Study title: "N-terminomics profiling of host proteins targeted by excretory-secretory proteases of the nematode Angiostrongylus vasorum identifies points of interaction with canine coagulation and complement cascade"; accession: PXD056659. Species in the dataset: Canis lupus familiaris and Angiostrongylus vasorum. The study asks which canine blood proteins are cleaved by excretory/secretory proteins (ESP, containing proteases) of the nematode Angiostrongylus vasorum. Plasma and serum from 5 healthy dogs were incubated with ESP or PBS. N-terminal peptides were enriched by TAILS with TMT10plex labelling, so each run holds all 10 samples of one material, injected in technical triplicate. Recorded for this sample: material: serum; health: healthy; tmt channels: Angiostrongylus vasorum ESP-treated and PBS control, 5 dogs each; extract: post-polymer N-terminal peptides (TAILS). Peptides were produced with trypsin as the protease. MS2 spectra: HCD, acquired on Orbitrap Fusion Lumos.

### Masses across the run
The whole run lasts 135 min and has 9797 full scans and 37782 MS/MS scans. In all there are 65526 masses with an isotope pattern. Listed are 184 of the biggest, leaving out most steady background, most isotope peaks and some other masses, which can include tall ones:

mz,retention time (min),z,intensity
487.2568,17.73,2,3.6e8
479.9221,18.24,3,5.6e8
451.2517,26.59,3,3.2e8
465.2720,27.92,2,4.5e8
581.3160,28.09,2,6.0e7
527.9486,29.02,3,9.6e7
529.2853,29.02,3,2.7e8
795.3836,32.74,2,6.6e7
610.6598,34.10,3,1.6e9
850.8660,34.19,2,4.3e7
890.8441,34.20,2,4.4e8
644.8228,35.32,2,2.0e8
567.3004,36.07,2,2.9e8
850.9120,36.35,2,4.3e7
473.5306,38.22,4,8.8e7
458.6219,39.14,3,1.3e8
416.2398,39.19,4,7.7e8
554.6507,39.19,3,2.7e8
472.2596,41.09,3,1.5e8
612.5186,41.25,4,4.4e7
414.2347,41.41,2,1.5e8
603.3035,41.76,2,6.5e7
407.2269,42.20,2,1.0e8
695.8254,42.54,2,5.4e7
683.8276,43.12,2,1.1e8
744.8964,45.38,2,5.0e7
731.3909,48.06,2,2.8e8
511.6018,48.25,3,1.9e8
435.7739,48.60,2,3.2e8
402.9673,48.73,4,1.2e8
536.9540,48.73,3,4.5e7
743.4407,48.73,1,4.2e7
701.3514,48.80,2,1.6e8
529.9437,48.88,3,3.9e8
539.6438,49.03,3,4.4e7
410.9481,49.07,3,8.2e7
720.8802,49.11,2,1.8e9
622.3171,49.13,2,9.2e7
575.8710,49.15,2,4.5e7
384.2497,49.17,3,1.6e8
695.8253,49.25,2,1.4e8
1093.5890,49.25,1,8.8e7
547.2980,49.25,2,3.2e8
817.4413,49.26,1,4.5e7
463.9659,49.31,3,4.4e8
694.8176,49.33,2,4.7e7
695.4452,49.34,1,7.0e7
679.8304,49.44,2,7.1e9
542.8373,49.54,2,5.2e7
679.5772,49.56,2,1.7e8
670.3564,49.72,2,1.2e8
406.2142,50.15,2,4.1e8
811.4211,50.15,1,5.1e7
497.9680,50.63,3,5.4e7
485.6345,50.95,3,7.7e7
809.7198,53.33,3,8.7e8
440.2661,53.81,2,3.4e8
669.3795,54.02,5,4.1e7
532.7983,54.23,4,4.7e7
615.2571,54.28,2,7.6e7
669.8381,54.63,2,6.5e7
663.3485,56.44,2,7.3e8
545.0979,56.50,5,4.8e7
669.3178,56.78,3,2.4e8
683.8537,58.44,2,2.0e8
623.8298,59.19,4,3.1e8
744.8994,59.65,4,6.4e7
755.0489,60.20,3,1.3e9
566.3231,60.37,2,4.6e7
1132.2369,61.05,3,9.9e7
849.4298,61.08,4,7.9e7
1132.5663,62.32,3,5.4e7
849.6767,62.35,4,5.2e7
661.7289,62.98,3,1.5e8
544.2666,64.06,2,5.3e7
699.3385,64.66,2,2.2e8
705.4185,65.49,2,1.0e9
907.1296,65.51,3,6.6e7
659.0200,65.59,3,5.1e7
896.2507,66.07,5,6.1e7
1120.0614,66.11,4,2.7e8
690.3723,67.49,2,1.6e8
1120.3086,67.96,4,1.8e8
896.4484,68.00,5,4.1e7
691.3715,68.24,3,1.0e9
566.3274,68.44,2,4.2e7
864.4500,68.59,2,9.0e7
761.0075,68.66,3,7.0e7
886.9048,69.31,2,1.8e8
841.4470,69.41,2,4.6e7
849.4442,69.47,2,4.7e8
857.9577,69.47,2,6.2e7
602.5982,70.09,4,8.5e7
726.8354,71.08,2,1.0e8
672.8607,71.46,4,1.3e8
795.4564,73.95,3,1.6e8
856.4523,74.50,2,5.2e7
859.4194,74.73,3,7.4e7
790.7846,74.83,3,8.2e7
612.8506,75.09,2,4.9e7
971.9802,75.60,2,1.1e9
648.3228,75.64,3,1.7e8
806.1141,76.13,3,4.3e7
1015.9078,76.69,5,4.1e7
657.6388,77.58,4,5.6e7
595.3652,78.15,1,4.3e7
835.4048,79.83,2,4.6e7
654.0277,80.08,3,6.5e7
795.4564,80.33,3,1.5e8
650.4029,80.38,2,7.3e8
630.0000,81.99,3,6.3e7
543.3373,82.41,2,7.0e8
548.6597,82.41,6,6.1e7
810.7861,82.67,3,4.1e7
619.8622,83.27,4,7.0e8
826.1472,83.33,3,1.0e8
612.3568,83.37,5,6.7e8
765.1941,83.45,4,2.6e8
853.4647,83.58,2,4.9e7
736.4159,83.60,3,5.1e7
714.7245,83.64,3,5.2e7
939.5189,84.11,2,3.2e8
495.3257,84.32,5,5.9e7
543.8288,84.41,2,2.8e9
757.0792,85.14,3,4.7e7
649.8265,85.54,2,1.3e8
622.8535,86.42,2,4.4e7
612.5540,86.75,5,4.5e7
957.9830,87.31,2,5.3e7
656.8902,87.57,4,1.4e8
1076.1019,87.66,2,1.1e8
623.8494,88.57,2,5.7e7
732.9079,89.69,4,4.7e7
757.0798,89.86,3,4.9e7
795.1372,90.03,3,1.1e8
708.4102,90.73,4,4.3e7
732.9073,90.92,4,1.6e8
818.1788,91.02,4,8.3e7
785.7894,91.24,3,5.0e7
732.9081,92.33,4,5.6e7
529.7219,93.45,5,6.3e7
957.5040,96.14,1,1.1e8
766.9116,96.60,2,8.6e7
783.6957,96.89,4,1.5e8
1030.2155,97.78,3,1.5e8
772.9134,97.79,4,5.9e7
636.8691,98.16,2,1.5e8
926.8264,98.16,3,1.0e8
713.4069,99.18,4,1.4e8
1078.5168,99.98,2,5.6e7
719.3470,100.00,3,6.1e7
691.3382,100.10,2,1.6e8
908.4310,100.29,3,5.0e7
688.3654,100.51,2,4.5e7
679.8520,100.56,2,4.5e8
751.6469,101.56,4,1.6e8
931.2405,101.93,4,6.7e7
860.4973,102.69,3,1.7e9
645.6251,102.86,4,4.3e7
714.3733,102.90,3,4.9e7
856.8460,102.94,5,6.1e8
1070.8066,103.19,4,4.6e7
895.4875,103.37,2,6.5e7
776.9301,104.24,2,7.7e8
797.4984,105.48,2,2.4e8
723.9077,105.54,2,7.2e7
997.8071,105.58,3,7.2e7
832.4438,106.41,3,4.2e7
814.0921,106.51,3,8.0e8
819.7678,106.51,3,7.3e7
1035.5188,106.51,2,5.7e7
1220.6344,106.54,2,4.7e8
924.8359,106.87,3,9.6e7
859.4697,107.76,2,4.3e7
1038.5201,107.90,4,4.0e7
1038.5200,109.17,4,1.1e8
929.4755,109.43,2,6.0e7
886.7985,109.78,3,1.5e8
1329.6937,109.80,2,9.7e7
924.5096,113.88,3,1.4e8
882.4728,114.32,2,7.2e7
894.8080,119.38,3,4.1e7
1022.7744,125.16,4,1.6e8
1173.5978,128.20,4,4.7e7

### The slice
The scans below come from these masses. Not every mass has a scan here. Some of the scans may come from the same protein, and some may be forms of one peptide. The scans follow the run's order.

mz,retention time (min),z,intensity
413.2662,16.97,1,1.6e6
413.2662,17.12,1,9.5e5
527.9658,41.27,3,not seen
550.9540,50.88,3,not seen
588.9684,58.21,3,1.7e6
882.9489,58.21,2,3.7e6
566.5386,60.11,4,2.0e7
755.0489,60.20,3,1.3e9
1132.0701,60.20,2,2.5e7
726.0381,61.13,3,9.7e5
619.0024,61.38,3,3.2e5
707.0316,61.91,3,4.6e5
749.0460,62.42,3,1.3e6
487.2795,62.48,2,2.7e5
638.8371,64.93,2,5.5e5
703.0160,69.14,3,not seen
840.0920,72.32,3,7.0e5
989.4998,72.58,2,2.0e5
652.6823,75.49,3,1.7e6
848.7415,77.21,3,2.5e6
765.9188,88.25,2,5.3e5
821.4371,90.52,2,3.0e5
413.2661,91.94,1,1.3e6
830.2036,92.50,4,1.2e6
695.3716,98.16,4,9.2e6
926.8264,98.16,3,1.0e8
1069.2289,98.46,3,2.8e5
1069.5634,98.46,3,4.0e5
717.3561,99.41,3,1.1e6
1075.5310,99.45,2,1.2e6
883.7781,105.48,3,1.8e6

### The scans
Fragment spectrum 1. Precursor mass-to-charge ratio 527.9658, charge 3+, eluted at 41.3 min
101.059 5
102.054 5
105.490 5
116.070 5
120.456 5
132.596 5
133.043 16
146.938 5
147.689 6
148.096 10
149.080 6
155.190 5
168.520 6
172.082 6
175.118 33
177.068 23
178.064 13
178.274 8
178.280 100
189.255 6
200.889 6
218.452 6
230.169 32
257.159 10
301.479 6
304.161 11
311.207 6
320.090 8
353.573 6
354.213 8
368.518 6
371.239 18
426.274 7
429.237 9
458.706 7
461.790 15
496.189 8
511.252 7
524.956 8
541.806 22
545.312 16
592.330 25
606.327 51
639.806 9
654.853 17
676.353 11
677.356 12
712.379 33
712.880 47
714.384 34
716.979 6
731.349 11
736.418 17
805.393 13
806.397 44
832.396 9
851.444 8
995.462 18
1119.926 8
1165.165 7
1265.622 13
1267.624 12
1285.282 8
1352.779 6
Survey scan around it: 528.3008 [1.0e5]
Annotated peaks: 102.054 Imm-E, 133.043 Imm-C(cam), 175.118 y1, 230.169 intact tag, 257.159 y2-NH3, 354.213 y3-NH3, 371.239 y3, 426.274 b3++, 461.790 b4++, 496.189 int. YTAC(+57.02), 541.806 b5++, 606.327 b6++, 654.853 b7++, 731.349 y6, 832.396 y7, 995.462 y8
Possible peptides:
1. (+229.16)-K(+229.16)YTAC(+57.02)EPVR (99%)

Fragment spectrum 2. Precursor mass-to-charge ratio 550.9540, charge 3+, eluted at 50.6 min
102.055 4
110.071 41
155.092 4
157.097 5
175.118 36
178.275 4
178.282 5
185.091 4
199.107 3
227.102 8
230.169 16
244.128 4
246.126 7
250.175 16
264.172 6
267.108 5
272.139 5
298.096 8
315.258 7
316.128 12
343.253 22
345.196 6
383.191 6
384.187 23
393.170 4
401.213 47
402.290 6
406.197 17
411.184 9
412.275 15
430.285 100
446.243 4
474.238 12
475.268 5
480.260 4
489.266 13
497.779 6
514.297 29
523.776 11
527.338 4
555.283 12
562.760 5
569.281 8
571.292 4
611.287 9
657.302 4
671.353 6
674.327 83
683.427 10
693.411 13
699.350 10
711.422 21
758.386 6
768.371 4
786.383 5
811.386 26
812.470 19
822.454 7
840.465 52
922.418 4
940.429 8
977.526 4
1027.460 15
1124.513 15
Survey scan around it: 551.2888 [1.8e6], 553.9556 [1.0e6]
Annotated peaks: 102.055 Imm-E, 110.071 Imm-H, 157.097 int. SP-CO, 175.118 y1, 185.091 int. SP, 199.107 int. PE-CO, 227.102 int. PE, 230.169 intact tag, 267.108 int. EH, 298.096 int. HC(+57.02), 315.258 a1, 343.253 b1, 384.187 y3-NH3, 401.213 y3, 402.290 a2, 406.197 y6++, 411.184 int. PPSE, 412.275 b2-H2O, 430.285 b2, 480.260 b7-H2O++, 489.266 b7++, 514.297 y4, 527.338 b3, 562.760 y9++, 569.281 b8++, 611.287 y10++, 657.302 y5-NH3, 674.327 y5, 683.427 a5, 693.411 b5-H2O, 711.422 b5, 811.386 y6, 812.470 a6, 822.454 b6-H2O, 840.465 b6, 922.418 y7-H2O, 940.429 y7, 977.526 b7, 1027.460 y8, 1124.513 y9
Possible peptides:
1. (+229.16)-LSPPSEHC(+57.02)IPER (99%)

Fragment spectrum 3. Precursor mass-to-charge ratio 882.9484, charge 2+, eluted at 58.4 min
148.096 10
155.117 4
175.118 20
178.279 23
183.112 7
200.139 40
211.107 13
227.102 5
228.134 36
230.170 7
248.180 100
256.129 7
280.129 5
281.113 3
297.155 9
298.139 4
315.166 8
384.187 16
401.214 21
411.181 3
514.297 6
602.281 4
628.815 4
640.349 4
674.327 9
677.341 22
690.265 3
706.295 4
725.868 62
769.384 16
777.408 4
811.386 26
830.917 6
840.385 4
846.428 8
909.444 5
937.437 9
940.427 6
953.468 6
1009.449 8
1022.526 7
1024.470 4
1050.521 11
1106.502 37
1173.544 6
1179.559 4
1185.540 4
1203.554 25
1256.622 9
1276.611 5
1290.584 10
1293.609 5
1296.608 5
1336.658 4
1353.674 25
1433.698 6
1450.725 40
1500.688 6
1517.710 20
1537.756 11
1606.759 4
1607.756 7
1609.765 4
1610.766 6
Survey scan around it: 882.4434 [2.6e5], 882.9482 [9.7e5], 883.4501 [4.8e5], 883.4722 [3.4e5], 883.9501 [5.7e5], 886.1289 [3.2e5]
Compared with scan 2, the neutral mass is about 114.04 Da heavier. Shared peaks include scan 2's y1, y3, y4, y5, y6 and y7.
Annotated peaks: 175.118 y1, 230.170 intact tag, 384.187 y3-NH3, 401.214 y3, 411.181 int. HC(+57.02)I, 514.297 y4, 602.281 y10-H2O++, 674.327 y5, 811.386 y6, 940.427 y7, 1009.449 y8-H2O, 1106.502 y9-H2O, 1203.554 y10-H2O, 1290.584 y11-H2O
Possible peptides:
1. (+229.16)-NLSPPSEHC(+57.02)IPER (99%)

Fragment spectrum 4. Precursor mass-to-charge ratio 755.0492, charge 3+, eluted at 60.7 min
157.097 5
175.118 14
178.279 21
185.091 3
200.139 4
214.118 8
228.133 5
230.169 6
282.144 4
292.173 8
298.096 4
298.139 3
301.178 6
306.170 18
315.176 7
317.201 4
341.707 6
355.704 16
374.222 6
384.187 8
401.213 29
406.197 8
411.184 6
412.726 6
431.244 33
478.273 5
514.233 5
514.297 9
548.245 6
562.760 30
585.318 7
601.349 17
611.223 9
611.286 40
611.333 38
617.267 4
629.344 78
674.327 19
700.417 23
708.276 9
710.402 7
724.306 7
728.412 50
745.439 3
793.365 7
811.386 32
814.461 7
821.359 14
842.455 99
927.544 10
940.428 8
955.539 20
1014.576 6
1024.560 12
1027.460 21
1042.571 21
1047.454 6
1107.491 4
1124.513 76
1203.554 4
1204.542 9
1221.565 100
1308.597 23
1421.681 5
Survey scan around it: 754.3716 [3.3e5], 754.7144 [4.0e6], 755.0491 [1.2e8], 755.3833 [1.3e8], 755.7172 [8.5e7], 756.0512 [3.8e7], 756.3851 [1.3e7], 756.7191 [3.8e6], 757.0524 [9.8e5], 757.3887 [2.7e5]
Compared with scan 3, the neutral mass is about 498.24 Da heavier. Shared peaks include that scan's y1, y3, y4, y5, y6 and y7.
Annotated peaks: 157.097 int. SP-CO, 175.118 y1, 185.091 int. SP, 200.139 int. NL-CO, 214.118 int. VN, 228.133 int. NL, 230.169 intact tag, 282.144 int. SPP, 298.096 int. HC(+57.02), 317.201 b1, 374.222 b2, 384.187 y3-NH3, 401.213 y3, 406.197 y6++, 411.184 int. PPSE, 431.244 b3, 514.233 y8++, 514.297 y4, 548.245 int. PPSEH, 562.760 y9++, 601.349 a5, 611.223 int. PSEHC(+57.02), 611.286 y10++, 611.333 b5-H2O, 629.344 b5, 674.327 y5, 700.417 a6, 708.276 int. PPSEHC(+57.02), 710.402 b6-H2O, 724.306 int. PSEHC(+57.02)I, 728.412 b6, 811.386 y6, 814.461 a7, 842.455 b7, 927.544 a8, 940.428 y7, 955.539 b8, 1014.576 a9, 1024.560 b9-H2O, 1027.460 y8, 1042.571 b9, 1107.491 y9-NH3, 1124.513 y9, 1203.554 y10-H2O, 1204.542 y10-NH3, 1221.565 y10, 1308.597 y11, 1421.681 y12
Possible peptides:
1. (+229.16)-SGGPTVNLSPPSEHC(+57.02)IPER (99%)

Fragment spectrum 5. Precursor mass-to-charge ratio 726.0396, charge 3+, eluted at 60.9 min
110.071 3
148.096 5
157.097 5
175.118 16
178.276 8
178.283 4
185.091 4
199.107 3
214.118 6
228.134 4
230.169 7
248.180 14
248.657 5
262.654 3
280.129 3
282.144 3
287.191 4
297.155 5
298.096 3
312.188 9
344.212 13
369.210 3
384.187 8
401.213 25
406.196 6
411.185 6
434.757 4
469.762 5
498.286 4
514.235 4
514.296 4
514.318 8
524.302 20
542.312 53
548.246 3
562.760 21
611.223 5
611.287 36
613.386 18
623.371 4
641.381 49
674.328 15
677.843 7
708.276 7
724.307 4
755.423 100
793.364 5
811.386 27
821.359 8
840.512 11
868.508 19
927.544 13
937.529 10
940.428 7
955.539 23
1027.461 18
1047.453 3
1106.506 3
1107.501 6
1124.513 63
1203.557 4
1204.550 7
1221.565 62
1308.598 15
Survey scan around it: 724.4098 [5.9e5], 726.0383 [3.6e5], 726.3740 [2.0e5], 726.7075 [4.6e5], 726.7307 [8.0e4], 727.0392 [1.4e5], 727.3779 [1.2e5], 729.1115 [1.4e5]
Against scan 4, this peptide measures about 87.03 Da lighter. Shared peaks include scan 4's y7, y8, y8++, y9, y9++, y10, y10++ and y11. Moved by the same mass: scan 4's b2 to 287.191 (b1 here), b3 to 344.212 (b2 here), b5 to 542.312 (b4 here), b6 to 641.381 (b5 here), b7 to 755.423 (b6 here).
Annotated peaks: 110.071 Imm-H, 157.097 int. SP-CO, 175.118 y1, 185.091 int. SP, 199.107 int. PT, 214.118 int. VN, 228.134 int. NL, 230.169 intact tag, 282.144 int. SPP, 287.191 b1, 298.096 int. HC(+57.02), 344.212 b2, 384.187 y3-NH3, 401.213 y3, 406.196 y6++, 411.185 int. PPSE, 514.235 y8++, 514.296 y4, 514.318 a4, 524.302 b4-H2O, 542.312 b4, 548.246 int. PPSEH, 562.760 y9++, 611.223 int. PSEHC(+57.02), 611.287 y10++, 613.386 a5, 623.371 b5-H2O, 641.381 b5, 674.328 y5, 708.276 int. PPSEHC(+57.02), 724.307 int. PSEHC(+57.02)I, 755.423 b6, 811.386 y6, 840.512 a7, 868.508 b7, 927.544 a8, 937.529 b8-H2O, 940.428 y7, 955.539 b8, 1027.461 y8, 1106.506 y9-H2O, 1124.513 y9, 1203.557 y10-H2O, 1221.565 y10, 1308.598 y11
Possible peptides:
1. (+229.16)-GGPTVNLSPPSEHC(+57.02)IPER (99%)

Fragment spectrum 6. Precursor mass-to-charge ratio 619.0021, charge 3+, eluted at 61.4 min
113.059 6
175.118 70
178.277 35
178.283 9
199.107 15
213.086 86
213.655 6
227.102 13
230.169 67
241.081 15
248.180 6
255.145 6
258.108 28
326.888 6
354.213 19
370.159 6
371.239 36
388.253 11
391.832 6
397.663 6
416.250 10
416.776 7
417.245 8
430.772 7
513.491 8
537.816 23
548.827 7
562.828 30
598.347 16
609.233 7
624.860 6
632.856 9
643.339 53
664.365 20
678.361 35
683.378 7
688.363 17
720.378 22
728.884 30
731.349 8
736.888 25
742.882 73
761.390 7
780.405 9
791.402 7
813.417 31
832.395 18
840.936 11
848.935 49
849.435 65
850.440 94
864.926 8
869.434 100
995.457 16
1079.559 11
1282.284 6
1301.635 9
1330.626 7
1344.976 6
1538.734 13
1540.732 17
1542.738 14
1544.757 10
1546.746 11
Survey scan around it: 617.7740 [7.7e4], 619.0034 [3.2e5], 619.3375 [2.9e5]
Compared with scan 1, this peptide measures about 273.11 Da heavier. Shared peaks include scan 1's y1, y3, y6, y7 and y8. Shifted by that mass, divided by the ion's charge: that scan's b3++ to 562.828 (b5++ here), b4++ to 598.347 (b6++ here), b5++ to 678.361 (b7++ here), b6++ to 742.882 (b8++ here), b7++ to 791.402 (b9++ here).
Annotated peaks: 175.118 y1, 230.169 intact tag, 354.213 y3-NH3, 371.239 y3, 388.253 a1, 416.250 b1, 430.772 b3++, 562.828 b5++, 598.347 b6++, 678.361 b7++, 720.378 y10++, 731.349 y6, 742.882 b8++, 791.402 b9++, 832.395 y7, 840.936 b10++, 995.457 y8
Possible peptides:
1. (+229.16)-WSK(+229.16)YTAC(+57.02)EPVR (99%)

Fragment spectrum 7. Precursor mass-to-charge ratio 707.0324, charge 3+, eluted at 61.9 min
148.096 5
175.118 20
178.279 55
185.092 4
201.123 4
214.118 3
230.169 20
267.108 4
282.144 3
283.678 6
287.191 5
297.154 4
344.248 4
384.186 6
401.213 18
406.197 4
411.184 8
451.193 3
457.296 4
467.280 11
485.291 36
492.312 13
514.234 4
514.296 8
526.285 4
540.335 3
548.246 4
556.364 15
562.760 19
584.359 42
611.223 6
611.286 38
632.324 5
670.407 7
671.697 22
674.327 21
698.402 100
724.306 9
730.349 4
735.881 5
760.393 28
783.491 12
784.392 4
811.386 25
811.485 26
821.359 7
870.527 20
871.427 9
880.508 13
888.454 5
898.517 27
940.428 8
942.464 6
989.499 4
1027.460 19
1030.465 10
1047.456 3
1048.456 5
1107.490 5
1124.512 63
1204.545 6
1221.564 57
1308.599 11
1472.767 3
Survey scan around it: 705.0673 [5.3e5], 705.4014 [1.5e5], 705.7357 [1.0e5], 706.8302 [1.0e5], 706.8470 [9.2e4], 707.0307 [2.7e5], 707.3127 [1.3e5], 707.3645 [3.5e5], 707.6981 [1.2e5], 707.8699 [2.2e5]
Relative to scan 5, the neutral mass is about 57.02 Da lighter. Recurring here: that scan's y7, y8, y8++, y9, y9++, y10, y10++ and y11. Shifted by that mass: that scan's b4 to 485.291 (b3 here), b5 to 584.359 (b4 here), b6 to 698.402 (b5 here), b7 to 811.485 (b6 here), b8 to 898.517 (b7 here).
Annotated peaks: 175.118 y1, 185.092 int. SP, 201.123 int. TV, 214.118 int. VN, 230.169 intact tag, 267.108 int. EH, 282.144 int. SPP, 287.191 b1, 384.186 y3-NH3, 401.213 y3, 406.197 y6++, 411.184 int. PPSE, 451.193 int. PSEH, 457.296 a3, 467.280 b3-H2O, 485.291 b3, 514.234 y8++, 514.296 y4, 548.246 int. PPSEH, 556.364 a4, 562.760 y9++, 584.359 b4, 611.223 int. PSEHC(+57.02), 611.286 y10++, 670.407 a5, 674.327 y5, 698.402 b5, 724.306 int. PSEHC(+57.02)I, 783.491 a6, 811.386 y6, 811.485 b6, 870.527 a7, 880.508 b7-H2O, 898.517 b7, 940.428 y7, 1027.460 y8, 1107.490 y9-NH3, 1124.512 y9, 1204.545 y10-NH3, 1221.564 y10, 1308.599 y11
Possible peptides:
1. (+229.16)-GPTVNLSPPSEHC(+57.02)IPER (99%)

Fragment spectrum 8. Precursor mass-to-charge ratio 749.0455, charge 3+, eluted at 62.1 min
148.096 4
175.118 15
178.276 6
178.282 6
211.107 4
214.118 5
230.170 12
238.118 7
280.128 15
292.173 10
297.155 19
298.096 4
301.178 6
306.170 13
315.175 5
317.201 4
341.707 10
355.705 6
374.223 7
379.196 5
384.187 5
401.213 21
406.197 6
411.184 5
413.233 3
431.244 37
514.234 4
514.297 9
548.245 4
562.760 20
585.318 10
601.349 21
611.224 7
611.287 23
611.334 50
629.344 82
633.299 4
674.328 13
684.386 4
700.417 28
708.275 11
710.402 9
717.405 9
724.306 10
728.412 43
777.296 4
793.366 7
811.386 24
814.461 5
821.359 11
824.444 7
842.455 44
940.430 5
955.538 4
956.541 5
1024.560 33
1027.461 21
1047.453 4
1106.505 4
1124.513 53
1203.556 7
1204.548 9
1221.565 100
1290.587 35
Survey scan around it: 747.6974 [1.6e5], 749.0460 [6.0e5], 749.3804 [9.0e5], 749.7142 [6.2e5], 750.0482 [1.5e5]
Annotated peaks: no ion series assigned
Possible peptides: unidentified

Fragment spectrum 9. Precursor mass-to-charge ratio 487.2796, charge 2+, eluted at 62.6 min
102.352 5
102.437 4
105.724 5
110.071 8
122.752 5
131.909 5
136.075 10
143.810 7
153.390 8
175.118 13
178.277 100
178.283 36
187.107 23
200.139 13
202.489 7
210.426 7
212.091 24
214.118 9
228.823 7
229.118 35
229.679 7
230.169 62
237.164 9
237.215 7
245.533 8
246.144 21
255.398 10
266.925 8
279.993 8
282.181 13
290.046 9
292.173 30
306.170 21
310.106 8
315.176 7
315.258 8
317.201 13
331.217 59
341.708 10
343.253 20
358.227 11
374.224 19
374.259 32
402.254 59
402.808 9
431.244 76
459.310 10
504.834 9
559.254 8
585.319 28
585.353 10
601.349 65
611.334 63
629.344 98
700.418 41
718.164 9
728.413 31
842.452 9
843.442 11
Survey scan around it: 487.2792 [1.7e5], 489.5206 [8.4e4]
Against scan 4, the neutral mass is about 1289.58 Da lighter. Shared peaks include that scan's b1, b2, b3, b5, b6 and b7.
Annotated peaks: 229.118 y2-NH3, 230.169 intact tag, 246.144 y2, 317.201 b1, 374.224 b2, 431.244 b3, 601.349 a5, 611.334 b5-H2O, 629.344 b5, 700.418 a6, 728.413 b6, 842.452 b7
Possible peptides:
1. (+229.16)-SGGPTVNL (98%)

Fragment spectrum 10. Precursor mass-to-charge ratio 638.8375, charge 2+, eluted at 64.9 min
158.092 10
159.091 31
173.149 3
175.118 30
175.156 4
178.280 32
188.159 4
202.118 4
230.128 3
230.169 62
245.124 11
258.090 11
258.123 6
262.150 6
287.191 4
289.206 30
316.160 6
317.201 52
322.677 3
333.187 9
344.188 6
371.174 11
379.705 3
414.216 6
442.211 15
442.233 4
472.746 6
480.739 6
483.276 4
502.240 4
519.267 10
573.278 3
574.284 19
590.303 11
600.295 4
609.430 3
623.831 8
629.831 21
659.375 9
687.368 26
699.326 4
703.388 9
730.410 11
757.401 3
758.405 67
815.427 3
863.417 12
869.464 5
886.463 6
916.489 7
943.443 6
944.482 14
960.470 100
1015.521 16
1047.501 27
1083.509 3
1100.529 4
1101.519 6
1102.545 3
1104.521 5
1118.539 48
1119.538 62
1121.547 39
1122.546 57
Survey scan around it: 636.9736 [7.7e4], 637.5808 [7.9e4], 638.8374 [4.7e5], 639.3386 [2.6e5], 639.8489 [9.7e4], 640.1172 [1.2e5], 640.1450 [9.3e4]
Annotated peaks: 158.092 y1-NH3, 159.091 Imm-W, 175.118 y1, 230.128 int. AW-CO, 230.169 intact tag, 245.124 y2-NH3, 258.090 int. PC(+57.02), 258.123 int. AW, 262.150 y2, 289.206 a1, 316.160 y3-NH3, 317.201 b1, 333.187 y3, 371.174 int. PC(+57.02)L, 442.211 int. PC(+57.02)LA, 480.739 y8++, 502.240 y4-NH3, 519.267 y4, 573.278 y5-NH3, 574.284 b3, 590.303 y5, 629.831 precursor-H2O++, 659.375 a4, 687.368 b4, 699.326 int. PC(+57.02)LAWA, 703.388 y6, 730.410 a5, 758.405 b5, 863.417 y7, 916.489 a6, 943.443 y8-NH3, 944.482 b6, 960.470 y8, 1015.521 b7, 1102.545 b8
Possible peptides:
1. (+229.16)-SPC(+57.02)LAWASR (99%)

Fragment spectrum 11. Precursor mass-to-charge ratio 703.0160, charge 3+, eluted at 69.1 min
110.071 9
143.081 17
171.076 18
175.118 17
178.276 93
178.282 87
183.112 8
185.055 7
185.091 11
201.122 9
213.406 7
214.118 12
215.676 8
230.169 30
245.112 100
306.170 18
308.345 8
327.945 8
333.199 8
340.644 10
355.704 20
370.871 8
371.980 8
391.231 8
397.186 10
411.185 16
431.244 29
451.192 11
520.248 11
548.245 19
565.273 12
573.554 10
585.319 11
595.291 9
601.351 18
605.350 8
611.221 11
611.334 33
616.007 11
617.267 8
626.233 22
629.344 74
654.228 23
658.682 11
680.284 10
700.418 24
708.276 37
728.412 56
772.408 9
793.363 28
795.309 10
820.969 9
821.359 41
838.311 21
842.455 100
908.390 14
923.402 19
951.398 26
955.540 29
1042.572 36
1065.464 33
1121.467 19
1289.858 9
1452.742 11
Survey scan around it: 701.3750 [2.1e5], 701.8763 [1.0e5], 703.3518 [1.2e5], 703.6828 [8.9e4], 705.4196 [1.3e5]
Against scan 4, the neutral mass is about 156.10 Da lighter. Recurring here: scan 4's b3, b5, b6, b7, b8 and b9. Shifted by that mass: that scan's y3 to 245.112 (y2 here), y10 to 1065.464 (y9 here).
Annotated peaks: 110.071 Imm-H, 230.169 intact tag, 245.112 y2, 411.185 int. PPSE, 431.244 b3, 451.192 int. PSEH, 548.245 int. PPSEH, 601.351 a5, 611.221 int. PSEHC(+57.02), 611.334 b5-H2O, 629.344 b5, 700.418 a6, 708.276 int. PPSEHC(+57.02), 728.412 b6, 842.455 b7, 955.540 b8, 1042.572 b9, 1065.464 y9, 1452.742 b13
Possible peptides:
1. (+229.16)-SGGPTVNLSPPSEHC(+57.02)IPE (90%)

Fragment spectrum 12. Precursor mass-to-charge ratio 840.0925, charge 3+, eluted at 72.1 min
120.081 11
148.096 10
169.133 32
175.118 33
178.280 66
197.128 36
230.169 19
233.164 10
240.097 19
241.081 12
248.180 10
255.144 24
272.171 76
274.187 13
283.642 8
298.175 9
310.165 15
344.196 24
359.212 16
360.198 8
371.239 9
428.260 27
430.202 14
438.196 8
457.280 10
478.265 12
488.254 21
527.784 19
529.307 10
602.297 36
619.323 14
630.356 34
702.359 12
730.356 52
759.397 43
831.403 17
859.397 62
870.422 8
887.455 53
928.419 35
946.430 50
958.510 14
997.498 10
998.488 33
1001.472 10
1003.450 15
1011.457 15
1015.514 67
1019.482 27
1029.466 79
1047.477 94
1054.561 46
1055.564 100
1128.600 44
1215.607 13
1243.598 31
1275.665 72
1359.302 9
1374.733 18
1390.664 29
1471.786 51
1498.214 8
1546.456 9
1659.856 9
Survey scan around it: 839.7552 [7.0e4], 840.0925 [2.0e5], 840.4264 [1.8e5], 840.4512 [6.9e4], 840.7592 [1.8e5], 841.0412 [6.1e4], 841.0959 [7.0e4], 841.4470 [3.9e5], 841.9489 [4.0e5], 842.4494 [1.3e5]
Annotated peaks: 175.118 y1, 230.169 intact tag, 255.144 y2-NH3, 272.171 y2, 359.212 b1, 488.254 b2, 1015.514 y19++
Possible peptides:
1. (+229.16)-EEC(+57.02)SISLC(+57.02)GQQGGVTVPLTPR via the M+1 peak (25%)

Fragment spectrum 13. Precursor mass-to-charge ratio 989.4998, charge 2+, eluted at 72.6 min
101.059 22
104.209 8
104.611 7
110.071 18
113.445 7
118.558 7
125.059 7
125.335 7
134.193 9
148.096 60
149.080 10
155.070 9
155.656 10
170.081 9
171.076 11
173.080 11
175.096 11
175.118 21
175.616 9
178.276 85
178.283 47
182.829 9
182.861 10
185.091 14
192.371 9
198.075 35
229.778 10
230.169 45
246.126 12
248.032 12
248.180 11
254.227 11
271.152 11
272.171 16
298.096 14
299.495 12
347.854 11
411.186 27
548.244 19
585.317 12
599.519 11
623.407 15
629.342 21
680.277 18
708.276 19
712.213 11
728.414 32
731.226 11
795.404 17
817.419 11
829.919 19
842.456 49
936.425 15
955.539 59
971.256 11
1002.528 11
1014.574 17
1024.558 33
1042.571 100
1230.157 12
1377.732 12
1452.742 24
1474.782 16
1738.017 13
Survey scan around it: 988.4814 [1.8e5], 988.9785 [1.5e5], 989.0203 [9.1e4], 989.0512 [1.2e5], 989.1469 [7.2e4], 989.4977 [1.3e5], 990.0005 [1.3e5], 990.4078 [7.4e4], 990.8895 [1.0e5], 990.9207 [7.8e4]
Against scan 11, the neutral mass is about 129.04 Da lighter. Shared peaks include that scan's b5, b6, b7, b8, b9 and b13. Moved by the same mass: scan 11's y9 to 936.425 (y8 here).
Annotated peaks: 110.071 Imm-H, 230.169 intact tag, 411.186 int. PPSE, 548.244 int. PPSEH, 629.342 b5, 708.276 int. PPSEHC(+57.02), 728.414 b6, 795.404 b14++, 842.456 b7, 936.425 y8, 955.539 b8, 1014.574 a9, 1024.558 b9-H2O, 1042.571 b9, 1452.742 b13
Possible peptides:
1. (+229.16)-SGGPTVNLSPPSEHC(+57.02)IP (85%)

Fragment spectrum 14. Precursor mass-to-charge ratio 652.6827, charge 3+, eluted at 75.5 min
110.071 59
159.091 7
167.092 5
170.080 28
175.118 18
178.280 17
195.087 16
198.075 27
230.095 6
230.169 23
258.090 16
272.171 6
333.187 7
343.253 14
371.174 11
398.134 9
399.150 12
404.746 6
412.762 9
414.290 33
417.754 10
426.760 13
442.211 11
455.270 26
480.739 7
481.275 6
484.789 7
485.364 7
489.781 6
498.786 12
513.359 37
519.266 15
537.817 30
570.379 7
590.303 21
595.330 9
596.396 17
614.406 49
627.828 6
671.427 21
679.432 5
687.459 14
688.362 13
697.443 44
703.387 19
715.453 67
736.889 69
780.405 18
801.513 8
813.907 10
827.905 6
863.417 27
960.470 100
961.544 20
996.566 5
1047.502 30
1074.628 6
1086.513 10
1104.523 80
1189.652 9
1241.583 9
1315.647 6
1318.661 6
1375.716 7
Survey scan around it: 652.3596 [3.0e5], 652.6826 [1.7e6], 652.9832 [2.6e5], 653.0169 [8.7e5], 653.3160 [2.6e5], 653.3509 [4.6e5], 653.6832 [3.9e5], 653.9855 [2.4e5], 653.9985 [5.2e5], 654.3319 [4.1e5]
Relative to scan 10, this peptide measures about 679.37 Da heavier. The peaks in common include that scan's y1, y3, y4, y5, y6, y7, y8 and y8++. Moved by the same mass: scan 10's b1 to 996.566 (b8 here).
Annotated peaks: 110.071 Imm-H, 159.091 Imm-W, 167.092 int. HG-CO, 175.118 y1, 195.087 int. HG, 230.095 int. PC(+57.02)-CO, 230.169 intact tag, 258.090 int. PC(+57.02), 333.187 y3, 343.253 b1, 371.174 int. PC(+57.02)L, 414.290 b2, 417.754 b6-H2O++, 426.760 b6++, 442.211 int. PC(+57.02)LA, 455.270 b7++, 480.739 y8++, 485.364 a3, 489.781 b8-H2O++, 498.786 b8++, 513.359 b3, 519.266 y4, 590.303 y5, 596.396 b4-H2O, 614.406 b4, 687.459 a5, 697.443 b5-H2O, 703.387 y6, 715.453 b5, 863.417 y7, 960.470 y8, 996.566 b8, 1047.502 y9, 1086.513 y10-H2O, 1104.523 y10, 1241.583 y11
Possible peptides:
1. (+229.16)-LAVTTHGSPC(+57.02)LAWASR (99%)

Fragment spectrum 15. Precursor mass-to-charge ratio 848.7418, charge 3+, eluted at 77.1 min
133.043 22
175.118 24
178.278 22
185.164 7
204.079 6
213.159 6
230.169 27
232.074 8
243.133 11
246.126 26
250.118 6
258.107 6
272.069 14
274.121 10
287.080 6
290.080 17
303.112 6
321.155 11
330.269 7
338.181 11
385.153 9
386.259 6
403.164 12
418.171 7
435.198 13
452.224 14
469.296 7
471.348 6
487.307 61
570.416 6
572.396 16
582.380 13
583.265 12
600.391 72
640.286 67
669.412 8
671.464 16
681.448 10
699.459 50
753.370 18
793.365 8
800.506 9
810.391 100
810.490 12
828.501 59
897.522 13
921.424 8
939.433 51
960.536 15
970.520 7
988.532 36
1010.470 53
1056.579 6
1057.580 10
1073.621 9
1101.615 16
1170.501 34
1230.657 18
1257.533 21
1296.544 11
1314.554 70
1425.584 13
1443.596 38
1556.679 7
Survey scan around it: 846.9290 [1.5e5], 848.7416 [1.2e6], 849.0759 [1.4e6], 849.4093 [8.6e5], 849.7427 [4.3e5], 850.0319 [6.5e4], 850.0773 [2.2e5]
Annotated peaks: 133.043 Imm-C(cam), 175.118 y1, 185.164 int. LV-CO, 204.079 int. C(+57.02)A-CO, 213.159 int. LV, 230.169 intact tag, 232.074 int. C(+57.02)A, 243.133 int. LE, 246.126 int. C(+57.02)L-CO, 258.107 int. AEG, 272.069 int. EC(+57.02)-H2O, 274.121 int. C(+57.02)L, 290.080 int. EC(+57.02), 303.112 int. GMN, 321.155 y2-NH3, 338.181 y2, 385.153 int. EC(+57.02)L-H2O, 403.164 int. EC(+57.02)L, 435.198 y3-NH3, 452.224 y3, 469.296 b2-H2O, 471.348 int. K(+229.16)L, 487.307 b2, 570.416 int. K(+229.16)LV, 572.396 a3, 582.380 b3-H2O, 583.265 y4, 600.391 b3, 640.286 y5, 671.464 a4, 681.448 b4-H2O, 699.459 b4, 753.370 y6, 793.365 y7-NH3, 800.506 a5, 810.391 y7, 810.490 b5-H2O, 828.501 b5, 921.424 y8-H2O, 939.433 y8, 960.536 a6, 970.520 b6-H2O, 988.532 b6, 1010.470 y9, 1073.621 a7, 1101.615 b7, 1170.501 y10, 1230.657 b8, 1257.533 y11, 1296.544 y12-H2O, 1314.554 y12, 1425.584 y13-H2O, 1443.596 y13, 1556.679 y14
Possible peptides:
1. EK(+229.16)LVEC(+57.02)LEGSC(+57.02)AEGLGMNYR (99%)

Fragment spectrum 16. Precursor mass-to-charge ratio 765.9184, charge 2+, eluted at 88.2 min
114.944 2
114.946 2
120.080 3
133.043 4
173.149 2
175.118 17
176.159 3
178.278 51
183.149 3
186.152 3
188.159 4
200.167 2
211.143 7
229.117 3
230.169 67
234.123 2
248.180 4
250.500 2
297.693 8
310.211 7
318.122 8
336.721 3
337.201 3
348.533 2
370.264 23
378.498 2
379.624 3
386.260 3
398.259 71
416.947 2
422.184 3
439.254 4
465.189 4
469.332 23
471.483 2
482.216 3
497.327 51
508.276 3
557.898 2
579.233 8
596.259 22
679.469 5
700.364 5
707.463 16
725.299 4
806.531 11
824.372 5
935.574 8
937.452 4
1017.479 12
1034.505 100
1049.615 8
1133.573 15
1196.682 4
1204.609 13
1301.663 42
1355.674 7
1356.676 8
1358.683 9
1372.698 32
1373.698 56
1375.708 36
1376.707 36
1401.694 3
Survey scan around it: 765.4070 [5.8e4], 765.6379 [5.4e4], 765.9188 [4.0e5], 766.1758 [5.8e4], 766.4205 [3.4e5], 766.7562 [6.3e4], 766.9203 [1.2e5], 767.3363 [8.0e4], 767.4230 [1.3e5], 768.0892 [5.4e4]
Annotated peaks: 120.080 Imm-F, 133.043 Imm-C(cam), 175.118 y1, 183.149 int. PL-CO, 211.143 int. PL, 229.117 int. VE, 230.169 intact tag, 310.211 int. VPL, 318.122 y2-NH3, 370.264 a2, 398.259 b2, 439.254 int. PLVE, 465.189 y3-NH3, 469.332 a3, 482.216 y3, 497.327 b3, 579.233 y4-NH3, 596.259 y4, 679.469 a5, 700.364 int. PLVENF, 707.463 b5, 725.299 y5, 806.531 b6, 824.372 y6, 935.574 b7, 937.452 y7, 1017.479 y8-NH3, 1034.505 y8, 1049.615 b8, 1133.573 y9, 1196.682 b9, 1204.609 y10
Possible peptides:
1. (+229.16)-PAVPLVENFC(+57.02)R (99%)

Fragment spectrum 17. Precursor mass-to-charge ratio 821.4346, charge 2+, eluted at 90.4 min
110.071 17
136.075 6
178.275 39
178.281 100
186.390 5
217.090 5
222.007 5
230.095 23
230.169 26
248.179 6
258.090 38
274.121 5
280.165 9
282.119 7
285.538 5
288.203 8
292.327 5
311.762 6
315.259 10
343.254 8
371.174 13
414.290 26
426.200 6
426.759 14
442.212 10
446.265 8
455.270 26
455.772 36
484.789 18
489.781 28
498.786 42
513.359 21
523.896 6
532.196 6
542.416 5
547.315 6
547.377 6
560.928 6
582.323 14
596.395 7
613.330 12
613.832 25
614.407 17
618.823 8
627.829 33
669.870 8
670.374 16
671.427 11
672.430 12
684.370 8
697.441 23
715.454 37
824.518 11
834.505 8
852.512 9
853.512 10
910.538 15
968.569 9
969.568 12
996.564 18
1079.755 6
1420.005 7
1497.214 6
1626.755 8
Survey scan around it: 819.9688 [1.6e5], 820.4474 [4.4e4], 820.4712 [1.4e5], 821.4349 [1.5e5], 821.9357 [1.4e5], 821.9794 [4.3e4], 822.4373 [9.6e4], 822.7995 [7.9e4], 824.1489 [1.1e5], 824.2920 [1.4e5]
Relative to scan 14, this peptide measures about 314.17 Da lighter. The peaks in common include that scan's b2, b3, b4, b5, b6++, b7++, b8 and b8++.
Annotated peaks: 110.071 Imm-H, 230.169 intact tag, 282.119 int. HGS, 315.259 a1, 343.254 b1, 371.174 int. PC(+57.02)L, 414.290 b2, 426.759 b6++, 442.212 int. PC(+57.02)LA, 446.265 b7-H2O++, 455.270 b7++, 489.781 b8-H2O++, 498.786 b8++, 513.359 b3, 547.315 b9++, 596.395 b4-H2O, 614.407 b4, 697.441 b5-H2O, 715.454 b5, 824.518 a6, 834.505 b6-H2O, 852.512 b6, 968.569 a8, 996.564 b8
Possible peptides:
1. (+229.16)-LAVTTHGSPC(+57.02)LAW (99%)

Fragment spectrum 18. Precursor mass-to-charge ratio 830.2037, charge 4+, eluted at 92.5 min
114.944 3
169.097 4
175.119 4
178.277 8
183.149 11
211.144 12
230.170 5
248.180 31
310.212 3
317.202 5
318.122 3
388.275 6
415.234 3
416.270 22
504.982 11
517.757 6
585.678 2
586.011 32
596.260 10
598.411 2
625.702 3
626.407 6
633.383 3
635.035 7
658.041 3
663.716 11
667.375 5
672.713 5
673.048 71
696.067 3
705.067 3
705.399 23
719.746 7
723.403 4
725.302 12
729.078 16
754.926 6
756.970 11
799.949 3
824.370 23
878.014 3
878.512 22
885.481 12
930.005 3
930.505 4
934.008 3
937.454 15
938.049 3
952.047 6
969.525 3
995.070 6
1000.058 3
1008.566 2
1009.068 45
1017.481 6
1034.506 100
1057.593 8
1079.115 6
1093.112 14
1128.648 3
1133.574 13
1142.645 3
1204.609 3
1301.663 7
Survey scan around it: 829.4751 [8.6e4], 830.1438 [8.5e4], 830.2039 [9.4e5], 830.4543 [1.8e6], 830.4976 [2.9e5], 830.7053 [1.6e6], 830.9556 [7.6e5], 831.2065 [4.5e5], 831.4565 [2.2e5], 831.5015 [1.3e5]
Compared with scan 16, the neutral mass is about 1786.96 Da heavier. Shared peaks include that scan's y1, y4, y5, y6, y7, y8, y9 and y10.
Annotated peaks: 169.097 int. PA, 175.119 y1, 183.149 int. PL-CO, 211.144 int. PL, 230.170 intact tag, 310.212 int. VPL, 318.122 y2-NH3, 504.982 b8+++, 517.757 y8++, 586.011 b10+++, 596.260 y4, 635.035 b11+++, 673.048 b12+++, 705.399 b13+++, 725.302 y5, 729.078 b14+++, 756.970 b8++, 824.370 y6, 878.512 b10++, 937.454 y7, 952.047 b11++, 969.525 y21+++, 1000.058 b12-H2O++, 1009.068 b12++, 1017.481 y8-NH3, 1034.506 y8, 1057.593 b13++, 1093.112 b14++, 1133.574 y9, 1142.645 b15++, 1204.609 y10, 1301.663 y11
Possible peptides:
1. (+229.16)-Q(-17.03)AK(+229.16)ALSK(+229.16)DQDFNPAVPLVENFC(+57.02)R (65%)

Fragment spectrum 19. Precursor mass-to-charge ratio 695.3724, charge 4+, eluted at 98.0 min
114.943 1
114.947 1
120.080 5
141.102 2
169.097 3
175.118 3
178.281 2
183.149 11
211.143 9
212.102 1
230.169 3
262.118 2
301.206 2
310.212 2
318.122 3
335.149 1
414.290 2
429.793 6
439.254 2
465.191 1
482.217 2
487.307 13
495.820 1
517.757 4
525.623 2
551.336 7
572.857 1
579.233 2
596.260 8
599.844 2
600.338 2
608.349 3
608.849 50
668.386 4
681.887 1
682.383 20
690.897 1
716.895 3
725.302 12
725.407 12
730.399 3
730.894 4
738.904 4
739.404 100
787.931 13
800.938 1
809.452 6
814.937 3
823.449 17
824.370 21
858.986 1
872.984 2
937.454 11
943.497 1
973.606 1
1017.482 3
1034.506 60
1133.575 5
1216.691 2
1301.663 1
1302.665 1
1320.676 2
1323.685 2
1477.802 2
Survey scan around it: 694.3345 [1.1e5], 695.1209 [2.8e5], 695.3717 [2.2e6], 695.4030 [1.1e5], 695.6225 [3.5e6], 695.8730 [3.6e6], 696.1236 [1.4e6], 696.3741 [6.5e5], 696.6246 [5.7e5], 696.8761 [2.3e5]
Against scan 16, this peptide measures about 1247.64 Da heavier. The peaks in common include scan 16's y1, y3, y4, y5, y6, y7, y8 and y9.
Annotated peaks: 120.080 Imm-F, 141.102 int. PA-CO, 169.097 int. PA, 175.118 y1, 183.149 int. PL-CO, 211.143 int. PL, 212.102 int. NP, 230.169 intact tag, 262.118 int. FN, 301.206 b1, 310.212 int. VPL, 318.122 y2-NH3, 335.149 y2, 414.290 b2, 429.793 b4++, 439.254 int. PLVE, 465.191 y3-NH3, 482.217 y3, 487.307 b5++, 517.757 y8++, 551.336 b6++, 579.233 y4-NH3, 596.260 y4, 599.844 b7-H2O++, 600.338 b7-NH3++, 608.849 b7++, 682.383 b8++, 725.302 y5, 730.399 b9-H2O++, 730.894 b9-NH3++, 739.404 b9++, 787.931 b10++, 814.937 b11-NH3++, 823.449 b11++, 824.370 y6, 872.984 b12++, 937.454 y7, 973.606 b5, 1017.482 y8-NH3, 1034.506 y8, 1133.575 y9, 1216.691 b7, 1301.663 y11, 1302.665 y11 isotope, 1477.802 b9
Possible peptides:
1. (+229.16)-ALSK(+229.16)DQDFNPAVPLVENFC(+57.02)R (99%)

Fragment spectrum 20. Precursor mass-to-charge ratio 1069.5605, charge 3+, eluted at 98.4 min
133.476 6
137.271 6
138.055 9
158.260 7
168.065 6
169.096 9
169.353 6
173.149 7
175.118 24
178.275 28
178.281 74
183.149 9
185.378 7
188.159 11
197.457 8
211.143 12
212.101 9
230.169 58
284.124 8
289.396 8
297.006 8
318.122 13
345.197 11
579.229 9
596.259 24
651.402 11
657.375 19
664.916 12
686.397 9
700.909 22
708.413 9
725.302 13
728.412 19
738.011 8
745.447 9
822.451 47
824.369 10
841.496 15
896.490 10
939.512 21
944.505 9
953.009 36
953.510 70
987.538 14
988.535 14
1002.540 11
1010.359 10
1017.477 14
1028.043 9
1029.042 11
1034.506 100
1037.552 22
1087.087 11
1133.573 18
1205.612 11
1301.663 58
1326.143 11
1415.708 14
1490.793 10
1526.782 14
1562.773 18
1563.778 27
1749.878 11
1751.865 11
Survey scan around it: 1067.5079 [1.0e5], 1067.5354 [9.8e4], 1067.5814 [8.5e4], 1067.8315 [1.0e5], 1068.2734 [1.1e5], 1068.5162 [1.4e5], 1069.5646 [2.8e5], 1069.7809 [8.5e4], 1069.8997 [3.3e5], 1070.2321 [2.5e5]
Annotated peaks: 169.096 int. PA, 175.118 y1, 183.149 int. PL-CO, 211.143 int. PL, 212.101 int. NP, 230.169 intact tag, 318.122 y2-NH3, 579.229 y4-NH3, 596.259 y4, 657.375 b3, 700.909 b8++, 725.302 y5, 728.412 b4, 822.451 b10++, 824.369 y6, 841.496 b5, 953.009 b12++, 953.510 b12++ isotope, 1017.477 y8-NH3, 1028.043 b14-H2O++, 1034.506 y8, 1133.573 y9, 1301.663 y11, 1415.708 y12, 1562.773 y13, 1563.778 y13 isotope
Possible peptides:
1. (+229.16)-QAK(+100.02)ALSK(+229.16)DQDFNPAVPLVENFC(+57.02)R via the M+1 peak (85%)

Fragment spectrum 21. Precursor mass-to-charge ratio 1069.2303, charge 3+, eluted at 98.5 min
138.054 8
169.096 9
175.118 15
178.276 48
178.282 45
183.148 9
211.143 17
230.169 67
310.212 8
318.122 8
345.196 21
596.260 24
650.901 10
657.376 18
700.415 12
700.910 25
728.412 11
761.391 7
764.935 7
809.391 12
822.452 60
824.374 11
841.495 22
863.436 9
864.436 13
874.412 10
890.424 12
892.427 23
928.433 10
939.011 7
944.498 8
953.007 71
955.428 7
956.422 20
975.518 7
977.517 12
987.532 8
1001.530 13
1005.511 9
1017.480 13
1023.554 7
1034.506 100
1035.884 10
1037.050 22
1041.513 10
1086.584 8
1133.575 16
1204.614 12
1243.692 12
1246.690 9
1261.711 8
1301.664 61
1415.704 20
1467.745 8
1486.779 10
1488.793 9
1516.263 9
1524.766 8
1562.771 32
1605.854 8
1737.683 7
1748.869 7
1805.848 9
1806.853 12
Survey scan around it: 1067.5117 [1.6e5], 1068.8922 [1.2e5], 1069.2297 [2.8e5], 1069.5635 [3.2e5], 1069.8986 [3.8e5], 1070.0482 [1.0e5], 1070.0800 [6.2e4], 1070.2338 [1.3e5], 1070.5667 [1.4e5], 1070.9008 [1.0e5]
Compared with scan 19, the neutral mass is about 427.21 Da heavier. Recurring here: scan 19's y1, y4, y6, y8, y9 and y11. Shifted by that mass, divided by the ion's charge: that scan's b1 to 728.412 (b4 here), b2 to 841.495 (b5 here), b5++ to 700.910 (b8++ here), b6++ to 764.935 (b9++ here), b7++ to 822.452 (b10++ here).
Annotated peaks: 169.096 int. PA, 175.118 y1, 183.148 int. PL-CO, 211.143 int. PL, 230.169 intact tag, 310.212 int. VPL, 318.122 y2-NH3, 596.260 y4, 657.376 b3, 700.415 a4, 700.910 b8++, 728.412 b4, 764.935 b9++, 822.452 b10++, 824.374 y6, 841.495 b5, 944.498 b12-NH3++, 953.007 b12++, 1001.530 b13++, 1017.480 y8-NH3, 1034.506 y8, 1037.050 b14++, 1086.584 b15++, 1133.575 y9, 1204.614 y10, 1301.664 y11, 1415.704 y12, 1562.771 y13, 1805.848 y15, 1806.853 y15 isotope
Possible peptides:
1. (+229.16)-QAK(+100.02)ALSK(+229.16)DQDFNPAVPLVENFC(+57.02)R (80%)

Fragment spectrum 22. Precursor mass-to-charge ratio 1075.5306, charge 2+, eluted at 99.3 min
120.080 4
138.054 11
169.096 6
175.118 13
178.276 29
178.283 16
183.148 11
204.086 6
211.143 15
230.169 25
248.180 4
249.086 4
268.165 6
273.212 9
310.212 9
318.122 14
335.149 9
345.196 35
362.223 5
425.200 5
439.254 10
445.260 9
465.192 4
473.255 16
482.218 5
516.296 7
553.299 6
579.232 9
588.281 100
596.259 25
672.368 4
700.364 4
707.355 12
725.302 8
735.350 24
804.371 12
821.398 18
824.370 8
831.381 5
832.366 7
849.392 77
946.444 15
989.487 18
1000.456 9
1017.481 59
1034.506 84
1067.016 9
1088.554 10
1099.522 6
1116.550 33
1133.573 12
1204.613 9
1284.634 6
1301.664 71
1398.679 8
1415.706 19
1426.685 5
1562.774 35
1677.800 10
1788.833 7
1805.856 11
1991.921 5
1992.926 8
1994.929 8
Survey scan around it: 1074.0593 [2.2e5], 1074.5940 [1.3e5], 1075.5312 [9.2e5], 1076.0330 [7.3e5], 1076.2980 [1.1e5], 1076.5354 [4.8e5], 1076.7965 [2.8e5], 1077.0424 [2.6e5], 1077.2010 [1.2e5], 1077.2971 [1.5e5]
Against scan 16, the neutral mass is about 619.22 Da heavier. The peaks in common include that scan's y1, y3, y4, y5, y6, y8, y9 and y10. Shifted by that mass: scan 16's b2 to 1017.481 (b7 here), b3 to 1116.550 (b8 here).
Annotated peaks: 120.080 Imm-F, 169.096 int. PA, 175.118 y1, 183.148 int. PL-CO, 211.143 int. PL, 230.169 intact tag, 268.165 int. PAV, 310.212 int. VPL, 318.122 y2-NH3, 335.149 y2, 345.196 b1, 439.254 int. PLVE, 445.260 a2, 465.192 y3-NH3, 473.255 b2, 482.218 y3, 553.299 int. PLVEN, 579.232 y4-NH3, 588.281 b3, 596.259 y4, 700.364 int. PLVENF, 707.355 a4, 725.302 y5, 735.350 b4, 821.398 a5, 824.370 y6, 831.381 b5-H2O, 832.366 b5-NH3, 849.392 b5, 946.444 b6, 989.487 a7, 1000.456 b7-NH3, 1017.481 b7, 1034.506 y8, 1067.016 precursor-NH3++, 1088.554 a8, 1099.522 b8-NH3, 1116.550 b8, 1133.573 y9, 1204.613 y10, 1284.634 y11-NH3, 1301.664 y11, 1398.679 y12-NH3, 1415.706 y12, 1562.774 y13, 1677.800 y14, 1788.833 y15-NH3, 1805.856 y15
Possible peptides:
1. (+229.16)-DQDFNPAVPLVENFC(+57.02)R (99%)

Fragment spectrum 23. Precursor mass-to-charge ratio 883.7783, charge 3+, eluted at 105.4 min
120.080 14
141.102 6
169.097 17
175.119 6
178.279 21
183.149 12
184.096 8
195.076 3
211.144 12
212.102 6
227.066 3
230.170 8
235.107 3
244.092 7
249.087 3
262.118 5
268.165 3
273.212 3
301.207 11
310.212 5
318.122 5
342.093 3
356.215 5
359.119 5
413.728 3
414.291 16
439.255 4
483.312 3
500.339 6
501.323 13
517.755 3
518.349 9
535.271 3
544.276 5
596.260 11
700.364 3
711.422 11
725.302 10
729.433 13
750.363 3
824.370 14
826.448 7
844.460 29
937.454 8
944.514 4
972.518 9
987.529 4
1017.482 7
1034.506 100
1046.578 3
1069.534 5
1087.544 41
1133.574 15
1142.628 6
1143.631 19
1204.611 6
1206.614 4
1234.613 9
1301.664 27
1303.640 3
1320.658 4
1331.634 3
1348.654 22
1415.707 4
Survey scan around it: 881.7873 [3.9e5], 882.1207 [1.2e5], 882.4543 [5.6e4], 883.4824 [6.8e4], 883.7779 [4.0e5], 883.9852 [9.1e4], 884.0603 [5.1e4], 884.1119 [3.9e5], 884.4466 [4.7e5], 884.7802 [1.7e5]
Relative to scan 19, this peptide measures about 129.15 Da lighter. The peaks in common include scan 19's y4, y5, y6, y7, y8, y8++, y9 and y11. Shifted by that mass, divided by the ion's charge: that scan's b5 to 844.460, b7 to 1087.544, b7++ to 544.276, b9 to 1348.654.
Annotated peaks: 120.080 Imm-F, 141.102 int. PA-CO, 169.097 int. PA, 175.119 y1, 183.149 int. PL-CO, 211.144 int. PL, 212.102 int. NP, 230.170 intact tag, 244.092 int. DQ, 262.118 int. FN, 268.165 int. PAV, 273.212 a1, 301.207 b1, 310.212 int. VPL, 318.122 y2-NH3, 356.215 b4-H2O++, 359.119 int. DQD, 413.728 b5-H2O++, 414.291 b2, 439.255 int. PLVE, 483.312 b3-H2O, 501.323 b3, 517.755 y8++, 535.271 b7-H2O++, 544.276 b7++, 596.260 y4, 700.364 int. PLVENF, 711.422 b4-H2O, 725.302 y5, 729.433 b4, 750.363 b11-NH3++, 824.370 y6, 826.448 b5-H2O, 844.460 b5, 937.454 y7, 972.518 b6, 1017.482 y8-NH3, 1034.506 y8, 1069.534 b7-H2O, 1087.544 b7, 1133.574 y9, 1204.611 y10, 1206.614 a8, 1234.613 b8, 1301.664 y11, 1320.658 a9, 1331.634 b9-NH3, 1348.654 b9, 1415.707 y12
Possible peptides:
1. (+229.16)-ALSK(+100.02)DQDFNPAVPLVENFC(+57.02)R (90%)

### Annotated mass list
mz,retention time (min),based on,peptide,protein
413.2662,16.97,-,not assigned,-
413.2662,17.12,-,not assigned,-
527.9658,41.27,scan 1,(+229.16)-K(+229.16)YTAC(+57.02)EPVR,Prothrombin (A0A8C0PX10)
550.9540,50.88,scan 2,(+229.16)-LSPPSEHC(+57.02)IPER,Prothrombin (A0A8C0PX10)
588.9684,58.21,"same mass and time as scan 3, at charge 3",(+229.16)-NLSPPSEHC(+57.02)IPER,Prothrombin (A0A8C0PX10)
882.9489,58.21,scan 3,(+229.16)-NLSPPSEHC(+57.02)IPER,Prothrombin (A0A8C0PX10)
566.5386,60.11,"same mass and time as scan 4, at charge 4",(+229.16)-SGGPTVNLSPPSEHC(+57.02)IPER,Prothrombin (A0A8C0PX10)
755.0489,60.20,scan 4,(+229.16)-SGGPTVNLSPPSEHC(+57.02)IPER,Prothrombin (A0A8C0PX10)
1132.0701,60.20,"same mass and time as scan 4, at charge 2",(+229.16)-SGGPTVNLSPPSEHC(+57.02)IPER,Prothrombin (A0A8C0PX10)
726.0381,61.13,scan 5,(+229.16)-GGPTVNLSPPSEHC(+57.02)IPER,Prothrombin (A0A8C0PX10)
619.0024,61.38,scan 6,(+229.16)-WSK(+229.16)YTAC(+57.02)EPVR,Prothrombin (A0A8C0PX10)
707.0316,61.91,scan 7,(+229.16)-GPTVNLSPPSEHC(+57.02)IPER,Prothrombin (A0A8C0PX10)
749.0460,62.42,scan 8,not assigned,-
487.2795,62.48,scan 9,(+229.16)-SGGPTVNL,Prothrombin (A0A8C0PX10)
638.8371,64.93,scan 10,(+229.16)-SPC(+57.02)LAWASR,Prothrombin (A0A8C0PX10)
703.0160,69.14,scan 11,(+229.16)-SGGPTVNLSPPSEHC(+57.02)IPE,Prothrombin (A0A8C0PX10)
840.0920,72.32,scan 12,(+229.16)-EEC(+57.02)SISLC(+57.02)GQQGGVTVPLTPR via the M+1 peak (only a guess),"Prothrombin (A0A8C0PX10), if the peptide is right"
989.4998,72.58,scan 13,(+229.16)-SGGPTVNLSPPSEHC(+57.02)IP,Prothrombin (A0A8C0PX10)
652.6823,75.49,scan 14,(+229.16)-LAVTTHGSPC(+57.02)LAWASR,Prothrombin (A0A8C0PX10)
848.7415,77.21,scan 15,EK(+229.16)LVEC(+57.02)LEGSC(+57.02)AEGLGMNYR,Prothrombin (A0A8C0PX10)
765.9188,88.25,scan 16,(+229.16)-PAVPLVENFC(+57.02)R,Prothrombin (A0A8C0PX10)
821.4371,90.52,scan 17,(+229.16)-LAVTTHGSPC(+57.02)LAW,Prothrombin (A0A8C0PX10)
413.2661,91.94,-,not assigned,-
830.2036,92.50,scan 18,(+229.16)-Q(-17.03)AK(+229.16)ALSK(+229.16)DQDFNPAVPLVENFC(+57.02)R (uncertain),"Prothrombin (A0A8C0PX10), if the peptide is right"
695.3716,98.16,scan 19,(+229.16)-ALSK(+229.16)DQDFNPAVPLVENFC(+57.02)R,Prothrombin (A0A8C0PX10)
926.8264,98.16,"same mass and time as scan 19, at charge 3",(+229.16)-ALSK(+229.16)DQDFNPAVPLVENFC(+57.02)R,Prothrombin (A0A8C0PX10)
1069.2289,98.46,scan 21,(+229.16)-QAK(+100.02)ALSK(+229.16)DQDFNPAVPLVENFC(+57.02)R (uncertain),"Prothrombin (A0A8C0PX10), if the peptide is right"
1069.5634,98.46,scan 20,(+229.16)-QAK(+100.02)ALSK(+229.16)DQDFNPAVPLVENFC(+57.02)R via the M+1 peak,Prothrombin (A0A8C0PX10)
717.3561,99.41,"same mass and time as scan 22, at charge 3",(+229.16)-DQDFNPAVPLVENFC(+57.02)R,Prothrombin (A0A8C0PX10)
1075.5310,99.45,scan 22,(+229.16)-DQDFNPAVPLVENFC(+57.02)R,Prothrombin (A0A8C0PX10)
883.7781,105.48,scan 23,(+229.16)-ALSK(+100.02)DQDFNPAVPLVENFC(+57.02)R,Prothrombin (A0A8C0PX10)

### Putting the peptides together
- Scans 1, 2, 3, 4, 5, 6, 7, 9, 10, 11, 13, 14, 15, 16, 17, 19, 20, 22 and 23: 18 peptides of Prothrombin (F2, A0A8C0PX10, Canis lupus). These scans cover residues 83-93, 97-116, 199-217 and 225-263 of its 621 residues. Scans 12, 18 and 21 may belong here too.